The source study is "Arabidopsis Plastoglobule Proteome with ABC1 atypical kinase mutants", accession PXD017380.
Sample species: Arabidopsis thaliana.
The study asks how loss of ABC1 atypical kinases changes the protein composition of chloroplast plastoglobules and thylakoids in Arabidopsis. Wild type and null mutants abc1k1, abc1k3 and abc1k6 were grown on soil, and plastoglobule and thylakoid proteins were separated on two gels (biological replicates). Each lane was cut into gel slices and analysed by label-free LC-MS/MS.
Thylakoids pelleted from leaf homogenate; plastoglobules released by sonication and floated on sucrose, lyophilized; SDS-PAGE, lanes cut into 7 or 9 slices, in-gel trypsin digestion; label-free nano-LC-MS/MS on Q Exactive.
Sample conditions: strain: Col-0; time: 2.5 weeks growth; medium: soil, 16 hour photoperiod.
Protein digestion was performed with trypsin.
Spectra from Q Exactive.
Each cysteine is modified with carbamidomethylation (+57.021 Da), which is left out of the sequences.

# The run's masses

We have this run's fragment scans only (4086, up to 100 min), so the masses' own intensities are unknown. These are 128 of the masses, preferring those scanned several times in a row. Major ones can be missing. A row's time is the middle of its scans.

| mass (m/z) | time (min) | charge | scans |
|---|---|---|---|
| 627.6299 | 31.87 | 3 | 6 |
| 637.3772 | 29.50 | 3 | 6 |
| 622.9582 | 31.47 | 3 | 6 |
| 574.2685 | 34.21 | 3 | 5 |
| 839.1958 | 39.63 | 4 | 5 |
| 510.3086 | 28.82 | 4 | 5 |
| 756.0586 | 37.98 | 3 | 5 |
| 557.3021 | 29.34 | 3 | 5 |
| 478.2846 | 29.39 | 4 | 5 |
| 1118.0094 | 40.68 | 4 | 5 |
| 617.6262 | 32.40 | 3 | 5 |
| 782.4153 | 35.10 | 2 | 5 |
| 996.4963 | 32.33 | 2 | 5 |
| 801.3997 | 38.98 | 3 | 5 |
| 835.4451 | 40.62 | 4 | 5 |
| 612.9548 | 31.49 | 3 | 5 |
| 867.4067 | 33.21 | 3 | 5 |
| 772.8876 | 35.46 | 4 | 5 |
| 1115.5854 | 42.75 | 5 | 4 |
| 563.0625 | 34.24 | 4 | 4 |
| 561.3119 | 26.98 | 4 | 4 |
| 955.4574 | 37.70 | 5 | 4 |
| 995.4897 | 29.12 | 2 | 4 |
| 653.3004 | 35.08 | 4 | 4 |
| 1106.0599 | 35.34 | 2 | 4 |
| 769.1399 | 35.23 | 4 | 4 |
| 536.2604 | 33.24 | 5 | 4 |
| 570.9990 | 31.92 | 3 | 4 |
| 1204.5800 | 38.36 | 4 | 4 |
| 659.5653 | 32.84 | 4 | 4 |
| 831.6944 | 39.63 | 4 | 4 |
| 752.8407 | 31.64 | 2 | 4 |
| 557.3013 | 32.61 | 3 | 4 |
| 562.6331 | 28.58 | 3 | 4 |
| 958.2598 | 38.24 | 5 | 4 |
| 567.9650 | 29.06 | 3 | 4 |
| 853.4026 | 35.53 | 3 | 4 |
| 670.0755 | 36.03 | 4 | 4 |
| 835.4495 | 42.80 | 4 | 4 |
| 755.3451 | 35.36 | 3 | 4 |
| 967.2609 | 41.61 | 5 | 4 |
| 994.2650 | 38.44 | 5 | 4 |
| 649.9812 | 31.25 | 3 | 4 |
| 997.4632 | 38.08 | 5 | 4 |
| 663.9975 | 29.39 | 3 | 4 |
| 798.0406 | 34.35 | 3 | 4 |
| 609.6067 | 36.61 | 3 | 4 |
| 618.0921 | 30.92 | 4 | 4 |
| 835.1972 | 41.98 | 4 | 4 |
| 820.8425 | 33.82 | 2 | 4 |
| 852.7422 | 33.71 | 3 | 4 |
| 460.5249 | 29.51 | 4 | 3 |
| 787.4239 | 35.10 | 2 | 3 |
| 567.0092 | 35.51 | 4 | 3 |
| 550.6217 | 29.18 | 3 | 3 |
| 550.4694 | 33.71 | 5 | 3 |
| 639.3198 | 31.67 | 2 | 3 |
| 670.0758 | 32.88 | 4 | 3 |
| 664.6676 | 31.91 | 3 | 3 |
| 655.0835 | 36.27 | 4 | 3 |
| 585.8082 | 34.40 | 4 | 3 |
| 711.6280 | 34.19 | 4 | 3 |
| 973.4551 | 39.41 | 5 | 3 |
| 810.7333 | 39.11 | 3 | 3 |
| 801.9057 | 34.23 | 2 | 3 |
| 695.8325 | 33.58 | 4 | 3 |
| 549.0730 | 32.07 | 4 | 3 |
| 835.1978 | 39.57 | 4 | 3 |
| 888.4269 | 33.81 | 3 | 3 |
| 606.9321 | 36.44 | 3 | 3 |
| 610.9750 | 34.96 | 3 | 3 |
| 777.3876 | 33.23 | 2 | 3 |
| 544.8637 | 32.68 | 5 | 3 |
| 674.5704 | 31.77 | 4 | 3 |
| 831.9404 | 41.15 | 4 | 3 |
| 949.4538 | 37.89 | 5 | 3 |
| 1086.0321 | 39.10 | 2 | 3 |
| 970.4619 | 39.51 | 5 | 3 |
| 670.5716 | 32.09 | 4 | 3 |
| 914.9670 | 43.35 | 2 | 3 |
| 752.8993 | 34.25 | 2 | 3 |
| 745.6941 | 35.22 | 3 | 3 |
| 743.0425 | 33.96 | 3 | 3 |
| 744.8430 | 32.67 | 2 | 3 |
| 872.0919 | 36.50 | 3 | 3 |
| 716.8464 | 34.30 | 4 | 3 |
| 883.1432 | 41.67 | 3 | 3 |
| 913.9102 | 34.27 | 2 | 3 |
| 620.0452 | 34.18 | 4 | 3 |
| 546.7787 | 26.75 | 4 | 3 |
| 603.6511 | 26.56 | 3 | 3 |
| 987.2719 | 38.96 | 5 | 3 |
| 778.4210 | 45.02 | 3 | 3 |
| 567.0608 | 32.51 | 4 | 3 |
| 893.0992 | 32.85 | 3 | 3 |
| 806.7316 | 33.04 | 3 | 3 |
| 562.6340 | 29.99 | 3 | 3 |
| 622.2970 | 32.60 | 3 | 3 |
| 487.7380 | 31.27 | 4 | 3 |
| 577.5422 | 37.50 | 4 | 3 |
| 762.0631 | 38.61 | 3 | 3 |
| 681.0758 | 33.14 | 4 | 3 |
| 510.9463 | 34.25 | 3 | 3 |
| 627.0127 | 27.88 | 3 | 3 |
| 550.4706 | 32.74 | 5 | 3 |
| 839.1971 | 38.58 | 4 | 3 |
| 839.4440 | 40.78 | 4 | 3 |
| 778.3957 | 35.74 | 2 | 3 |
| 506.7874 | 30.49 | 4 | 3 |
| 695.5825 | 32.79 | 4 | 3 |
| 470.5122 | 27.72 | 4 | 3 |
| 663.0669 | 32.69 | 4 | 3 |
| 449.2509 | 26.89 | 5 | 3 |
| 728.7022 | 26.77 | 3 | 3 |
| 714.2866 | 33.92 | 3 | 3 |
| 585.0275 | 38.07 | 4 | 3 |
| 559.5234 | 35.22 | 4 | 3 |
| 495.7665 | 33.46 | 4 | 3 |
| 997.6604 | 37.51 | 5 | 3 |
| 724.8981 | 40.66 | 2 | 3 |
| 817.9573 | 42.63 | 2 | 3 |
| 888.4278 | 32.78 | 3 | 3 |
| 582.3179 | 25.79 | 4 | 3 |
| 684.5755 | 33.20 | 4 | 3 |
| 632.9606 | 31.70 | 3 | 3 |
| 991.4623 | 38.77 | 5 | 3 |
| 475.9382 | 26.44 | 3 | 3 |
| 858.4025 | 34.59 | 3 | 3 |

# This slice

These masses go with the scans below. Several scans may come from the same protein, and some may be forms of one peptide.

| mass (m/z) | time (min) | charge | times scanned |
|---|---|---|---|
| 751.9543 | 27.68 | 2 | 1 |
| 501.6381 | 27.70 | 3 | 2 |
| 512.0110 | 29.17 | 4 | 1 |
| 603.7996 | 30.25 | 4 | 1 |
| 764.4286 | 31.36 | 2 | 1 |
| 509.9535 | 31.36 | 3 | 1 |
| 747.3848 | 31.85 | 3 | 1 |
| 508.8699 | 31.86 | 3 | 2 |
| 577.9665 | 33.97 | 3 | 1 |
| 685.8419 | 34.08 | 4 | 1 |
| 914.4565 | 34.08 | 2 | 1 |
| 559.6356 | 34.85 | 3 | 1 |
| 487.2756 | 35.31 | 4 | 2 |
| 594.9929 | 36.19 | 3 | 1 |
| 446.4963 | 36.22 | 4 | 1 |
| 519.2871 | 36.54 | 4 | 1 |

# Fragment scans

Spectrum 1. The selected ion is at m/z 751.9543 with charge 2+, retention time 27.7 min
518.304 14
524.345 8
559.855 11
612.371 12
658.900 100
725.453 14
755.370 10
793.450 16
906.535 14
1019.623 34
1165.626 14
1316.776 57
Proposed peptide: SVPTVIIFKGGEKK, probability 0.90
Source protein: Thioredoxin M4, chloroplastic (At3g15360, Q9SEU6)
What each peak is: 524.35 [internal PTVII] | 559.86 [y10++] | 658.90 [y12++] | 793.45 [y7] | 906.54 [y8] | 1019.62 [y9] | 1316.78 [y12]

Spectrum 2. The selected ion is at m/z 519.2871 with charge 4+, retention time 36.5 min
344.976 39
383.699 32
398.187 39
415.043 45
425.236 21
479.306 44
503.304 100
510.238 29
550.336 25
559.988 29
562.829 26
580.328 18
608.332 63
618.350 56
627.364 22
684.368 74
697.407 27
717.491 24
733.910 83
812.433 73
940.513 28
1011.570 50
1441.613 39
Proposed peptide: M(ox)IHPIVDQLAKDFAGKFK, probability 0.99
Source protein: Thioredoxin M4, chloroplastic (At3g15360, Q9SEU6)
What each peak is: 398.19 [b3] | 479.31 [y4] | 550.34 [y5] | 562.83 [y10++] | 580.33 [a5] | 608.33 [b5] | 618.35 [y11-NH3++] | 684.37 [y12++] | 697.41 [y6] | 733.91 [y13++] | 812.43 [y7] | 940.51 [y8] | 1011.57 [y9]

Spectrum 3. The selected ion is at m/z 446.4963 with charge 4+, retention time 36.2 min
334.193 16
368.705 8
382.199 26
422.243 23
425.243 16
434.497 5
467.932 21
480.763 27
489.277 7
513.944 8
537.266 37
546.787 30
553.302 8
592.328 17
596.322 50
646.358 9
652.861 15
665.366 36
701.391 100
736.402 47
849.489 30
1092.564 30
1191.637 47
Proposed peptide: MIHPIVDQLAKDFAGK, probability 0.99
Source protein: Thioredoxin M4, chloroplastic (At3g15360, Q9SEU6)
What each peak is: 368.71 [y7++] | 422.24 [y4] | 425.24 [y8++] | 467.93 [y13+++] | 480.76 [y9-NH3++] | 489.28 [y9++] | 537.27 [y5] | 546.79 [y10++] | 553.30 [internal PIVDQ] | 592.33 [b5] | 596.32 [y11++] | 652.86 [y12++] | 665.37 [y6] | 701.39 [y13++] | 736.40 [y7] | 849.49 [y8] | 1092.56 [y10] | 1191.64 [y11]

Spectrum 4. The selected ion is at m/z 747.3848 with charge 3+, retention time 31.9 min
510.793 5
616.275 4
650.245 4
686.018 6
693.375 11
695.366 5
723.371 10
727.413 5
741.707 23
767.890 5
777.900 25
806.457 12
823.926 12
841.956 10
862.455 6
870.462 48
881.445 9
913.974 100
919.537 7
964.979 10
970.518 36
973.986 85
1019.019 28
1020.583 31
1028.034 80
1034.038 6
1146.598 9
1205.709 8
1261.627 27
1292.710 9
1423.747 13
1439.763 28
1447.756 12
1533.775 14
Proposed peptide: GQDLSGKDFSGQTLIRQDFK, probability 0.99
Source protein: Thylakoid lumenal 15 kDa protein 1, chloroplastic (At2g44920, O22160)
What each peak is: 510.79 [y8++] | 693.38 [y5] | 741.71 [parent-NH3+++] | 777.90 [y13++] | 806.46 [y6] | 841.96 [y14++] | 870.46 [y15++] | 913.97 [y16++] | 919.54 [y7] | 964.98 [b18-H2O++] | 970.52 [y17++] | 973.99 [b18++] | 1019.02 [y18-H2O++] | 1020.58 [y8] | 1028.03 [y18++] | 1292.71 [y11] | 1439.76 [y12]

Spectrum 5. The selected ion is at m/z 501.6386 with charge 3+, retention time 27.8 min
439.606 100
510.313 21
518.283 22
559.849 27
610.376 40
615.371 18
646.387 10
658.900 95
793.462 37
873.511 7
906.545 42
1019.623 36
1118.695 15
Same neutral mass as scan 1, at another charge and at about the same time. The peaks in common include that scan's y7, y8, y9, y10++ and y12++.
Proposed peptide: SVPTVIIFKGGEKK, probability 0.99
Source protein: Thioredoxin M4, chloroplastic (At3g15360, Q9SEU6)
What each peak is: 510.31 [y9++] | 518.28 [y5] | 559.85 [y10++] | 610.38 [y11++] | 646.39 [y6] | 658.90 [y12++] | 793.46 [y7] | 906.55 [y8] | 1019.62 [y9] | 1118.70 [y10]

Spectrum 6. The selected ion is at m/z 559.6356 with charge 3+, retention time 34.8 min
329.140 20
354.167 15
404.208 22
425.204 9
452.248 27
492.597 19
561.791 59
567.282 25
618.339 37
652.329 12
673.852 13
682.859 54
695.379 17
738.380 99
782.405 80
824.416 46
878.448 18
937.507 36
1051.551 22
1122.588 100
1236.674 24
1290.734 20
Proposed peptide: IAQEIANLEKDTGFK, probability 0.99
Source protein: Thylakoid lumenal 15.0 kDa protein 2, chloroplastic (At5g52970, Q9LVV5)
What each peak is: 404.21 [y7-NH3++] | 425.20 [b4-NH3] | 452.25 [y4] | 561.79 [y10++] | 567.28 [y5] | 618.34 [y11++] | 673.85 [y12-H2O++] | 682.86 [y12++] | 695.38 [y6] | 738.38 [y13-NH3++] | 782.41 [y14++] | 824.42 [y7] | 937.51 [y8] | 1051.55 [y9] | 1122.59 [y10]

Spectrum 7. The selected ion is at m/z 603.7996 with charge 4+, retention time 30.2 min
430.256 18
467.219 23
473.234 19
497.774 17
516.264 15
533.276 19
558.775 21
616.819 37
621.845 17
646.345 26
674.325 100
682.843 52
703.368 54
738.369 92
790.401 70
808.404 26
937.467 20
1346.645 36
Proposed peptide: RANGYFVHSTVDQFSGESSPVK, probability 0.90
Source protein: Peptidyl-prolyl cis-trans isomerase FKBP16-1, chloroplastic (FKBP16-1, Q944B0)
What each peak is: 473.23 [b8++] | 533.28 [y10++] | 558.78 [b10-NH3++] | 616.82 [b11++] | 646.35 [y6] | 674.33 [b12++] | 703.37 [y7] | 738.37 [b13++] | 790.40 [y8] | 808.40 [b7] | 937.47 [y9]

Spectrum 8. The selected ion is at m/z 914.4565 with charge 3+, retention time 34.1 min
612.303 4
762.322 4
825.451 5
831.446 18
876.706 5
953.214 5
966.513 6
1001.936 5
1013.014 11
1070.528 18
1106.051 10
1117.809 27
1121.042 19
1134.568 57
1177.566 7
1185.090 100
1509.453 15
Proposed peptide: GSNITGADFTDVPLRDDQRVYLCK with an M+1 precursor, probability 0.90
Source protein: Thylakoid lumenal 15 kDa protein 1, chloroplastic (At2g44920, O22160)
What each peak is: 831.45 [y13++] | 966.51 [y7] | 1013.01 [y16++] | 1070.53 [y17++] | 1106.05 [y18++] | 1134.57 [y19++] | 1185.09 [y20++]

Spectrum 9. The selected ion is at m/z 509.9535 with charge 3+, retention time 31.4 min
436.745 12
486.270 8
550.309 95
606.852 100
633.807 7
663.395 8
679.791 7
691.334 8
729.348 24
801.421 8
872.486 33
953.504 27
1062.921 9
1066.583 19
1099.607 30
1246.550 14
Proposed peptide: DSIIGAVPRETLEK, probability 0.90
Source protein: Thioredoxin M4, chloroplastic (At3g15360, Q9SEU6)
What each peak is: 436.75 [y7++] | 486.27 [y8++] | 550.31 [y10++] | 606.85 [y11++] | 663.40 [y12++] | 872.49 [y7] | 1099.61 [y10]

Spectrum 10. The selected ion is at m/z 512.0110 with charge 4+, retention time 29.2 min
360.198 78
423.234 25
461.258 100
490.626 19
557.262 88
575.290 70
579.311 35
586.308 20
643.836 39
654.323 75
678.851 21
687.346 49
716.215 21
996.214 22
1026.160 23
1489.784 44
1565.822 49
Proposed peptide: FKFYKINTDESPNTANR, probability 0.90
Source protein: Thioredoxin M4, chloroplastic (At3g15360, Q9SEU6)
What each peak is: 360.20 [y3] | 423.23 [b3] | 461.26 [y4] | 575.29 [y5] | 579.31 [b9++] | 586.31 [b4] | 643.84 [b10++] | 654.32 [y6-H2O] | 687.35 [b11++]

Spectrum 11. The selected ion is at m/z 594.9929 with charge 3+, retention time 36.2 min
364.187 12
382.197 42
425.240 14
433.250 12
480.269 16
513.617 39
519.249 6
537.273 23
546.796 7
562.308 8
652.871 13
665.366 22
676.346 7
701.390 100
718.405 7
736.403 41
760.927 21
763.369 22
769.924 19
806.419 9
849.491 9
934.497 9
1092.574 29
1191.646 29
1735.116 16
The same neutral mass as scan 3, in a different charge state and at about the same time. Recurring here: scan 3's y7, y8, y8++, y10, y10++, y11, y12++ and y13++.
Proposed peptide: MIHPIVDQLAKDFAGK, probability 0.99
Source protein: Thioredoxin M4, chloroplastic (At3g15360, Q9SEU6)
What each peak is: 364.19 [b3-H2O] | 382.20 [b3] | 425.24 [y8++] | 480.27 [y9-H2O++] | 513.62 [y14+++] | 519.25 [y5-H2O] | 537.27 [y5] | 546.80 [y10++] | 652.87 [y12++] | 665.37 [y6] | 701.39 [y13++] | 718.41 [y7-H2O] | 736.40 [y7] | 760.93 [y14-H2O++] | 769.92 [y14++] | 806.42 [b7] | 849.49 [y8] | 934.50 [b8] | 1092.57 [y10] | 1191.65 [y11]

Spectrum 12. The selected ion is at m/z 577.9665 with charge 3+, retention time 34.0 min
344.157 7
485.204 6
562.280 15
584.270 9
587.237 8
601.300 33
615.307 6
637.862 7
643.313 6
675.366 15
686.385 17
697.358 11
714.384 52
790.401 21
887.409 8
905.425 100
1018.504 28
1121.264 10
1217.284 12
Proposed peptide: VKSDGNILDDLNEATK, probability 0.90
Source protein: Protein COLD-REGULATED 15B, chloroplastic (COR15B, Q9SIN5)
What each peak is: 562.28 [y5] | 584.27 [b6-NH3] | 601.30 [b6] | 643.31 [y12-NH3++] | 675.37 [y6] | 686.39 [a7] | 697.36 [b7-NH3] | 714.38 [b7] | 790.40 [y7] | 887.41 [y8-H2O] | 905.43 [y8] | 1018.50 [y9]

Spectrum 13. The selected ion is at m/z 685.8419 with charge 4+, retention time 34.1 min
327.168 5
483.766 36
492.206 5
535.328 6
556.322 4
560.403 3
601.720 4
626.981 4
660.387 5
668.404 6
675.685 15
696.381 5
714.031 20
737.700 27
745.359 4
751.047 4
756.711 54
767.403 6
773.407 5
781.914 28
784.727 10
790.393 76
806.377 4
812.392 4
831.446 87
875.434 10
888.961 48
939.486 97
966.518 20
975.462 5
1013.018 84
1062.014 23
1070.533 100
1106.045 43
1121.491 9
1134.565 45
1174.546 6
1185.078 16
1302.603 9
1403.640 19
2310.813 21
Proposed peptide: GSNITGADFTDVPLRDDQRVYLCK, probability 0.90
Source protein: Thylakoid lumenal 15 kDa protein 1, chloroplastic (At2g44920, O22160)
What each peak is: 483.77 [y7++] | 675.69 [y16+++] | 714.03 [y17+++] | 737.70 [y18+++] | 756.71 [y19+++] | 773.41 [y12-NH3++] | 781.91 [y12++] | 790.39 [y20+++] | 831.45 [y13++] | 888.96 [y14++] | 939.49 [y15++] | 966.52 [y7] | 1013.02 [y16++] | 1062.01 [y17-NH3++] | 1070.53 [y17++] | 1106.05 [y18++] | 1134.57 [y19++] | 1185.08 [y20++]

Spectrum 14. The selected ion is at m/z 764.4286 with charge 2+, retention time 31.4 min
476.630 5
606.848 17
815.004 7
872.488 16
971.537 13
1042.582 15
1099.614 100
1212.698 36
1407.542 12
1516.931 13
The same neutral mass as scan 9, at another charge and at about the same time. The peaks in common include that scan's y7, y10 and y11++.
Proposed peptide: DSIIGAVPRETLEK, probability 0.90
Source protein: Thioredoxin M4, chloroplastic (At3g15360, Q9SEU6)
What each peak is: 606.85 [y11++] | 872.49 [y7] | 971.54 [y8] | 1042.58 [y9] | 1099.61 [y10] | 1212.70 [y11]

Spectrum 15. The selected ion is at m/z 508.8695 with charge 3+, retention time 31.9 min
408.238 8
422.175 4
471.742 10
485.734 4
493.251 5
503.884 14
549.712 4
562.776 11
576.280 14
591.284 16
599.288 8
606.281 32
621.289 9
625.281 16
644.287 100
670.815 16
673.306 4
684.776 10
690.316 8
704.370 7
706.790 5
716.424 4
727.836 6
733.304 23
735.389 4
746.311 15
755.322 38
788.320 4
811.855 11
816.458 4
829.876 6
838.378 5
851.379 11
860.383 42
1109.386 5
Proposed peptide: none found

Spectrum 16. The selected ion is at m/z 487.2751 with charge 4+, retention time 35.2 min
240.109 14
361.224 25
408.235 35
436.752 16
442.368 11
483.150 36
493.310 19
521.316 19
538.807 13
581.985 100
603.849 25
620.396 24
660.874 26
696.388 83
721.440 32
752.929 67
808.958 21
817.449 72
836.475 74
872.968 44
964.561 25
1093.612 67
Relative to scan 6, the neutral mass is about 269.19 Da heavier. Shifted by that mass, divided by the ion's charge: scan 6's y4 to 721.44 (y6 here), y5 to 836.48 (y7 here), y6 to 964.56 (y8 here), y7 to 1093.61 (y9 here), y10++ to 696.39 (y12++ here).
Proposed peptide: IAQEIANLEKDTGFKLR, probability 0.99
Source protein: Thylakoid lumenal 15.0 kDa protein 2, chloroplastic (At5g52970, Q9LVV5)
What each peak is: 361.22 [y6++] | 603.85 [y10++] | 620.40 [y5] | 660.87 [y11++] | 696.39 [y12++] | 721.44 [y6] | 752.93 [y13++] | 817.45 [y14++] | 836.48 [y7] | 872.97 [y15-NH3++] | 964.56 [y8] | 1093.61 [y9]

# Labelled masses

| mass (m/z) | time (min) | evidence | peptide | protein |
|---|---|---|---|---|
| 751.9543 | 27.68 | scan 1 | SVPTVIIFKGGEKK | At3g15360 |
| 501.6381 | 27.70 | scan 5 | SVPTVIIFKGGEKK | At3g15360 |
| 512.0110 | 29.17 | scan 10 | FKFYKINTDESPNTANR | At3g15360 |
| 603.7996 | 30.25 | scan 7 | RANGYFVHSTVDQFSGESSPVK | FKBP16-1 |
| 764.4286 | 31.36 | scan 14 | DSIIGAVPRETLEK | At3g15360 |
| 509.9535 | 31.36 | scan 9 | DSIIGAVPRETLEK | At3g15360 |
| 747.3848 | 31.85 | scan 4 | GQDLSGKDFSGQTLIRQDFK | At2g44920 |
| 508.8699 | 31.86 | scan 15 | unknown | - |
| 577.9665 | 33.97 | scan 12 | VKSDGNILDDLNEATK | COR15B |
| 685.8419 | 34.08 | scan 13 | GSNITGADFTDVPLRDDQRVYLCK | At2g44920 |
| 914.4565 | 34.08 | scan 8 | GSNITGADFTDVPLRDDQRVYLCK with an M+1 precursor | At2g44920 |
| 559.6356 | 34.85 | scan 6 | IAQEIANLEKDTGFK | At5g52970 |
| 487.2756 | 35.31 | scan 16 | IAQEIANLEKDTGFKLR | At5g52970 |
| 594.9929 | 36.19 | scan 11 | MIHPIVDQLAKDFAGK | At3g15360 |
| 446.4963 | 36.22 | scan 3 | MIHPIVDQLAKDFAGK | At3g15360 |
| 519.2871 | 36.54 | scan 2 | M(ox)IHPIVDQLAKDFAGKFK | At3g15360 |

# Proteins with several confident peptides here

- Scans 1, 2, 3, 5, 9, 10, 11 and 14: 5 peptides of Thioredoxin M4, chloroplastic (At3g15360, Q9SEU6). These scans cover residues 121-153 and 158-185 of its 193 residues.
- Scans 4, 8 and 13: 2 peptides of Thylakoid lumenal 15 kDa protein 1, chloroplastic (At2g44920, O22160). These scans cover residues 95-114 and 181-204 of its 224 residues.
- Scans 6 and 16: 2 peptides of Thylakoid lumenal 15.0 kDa protein 2, chloroplastic (At5g52970, Q9LVV5). These scans cover residues 107-123 of its 223 residues.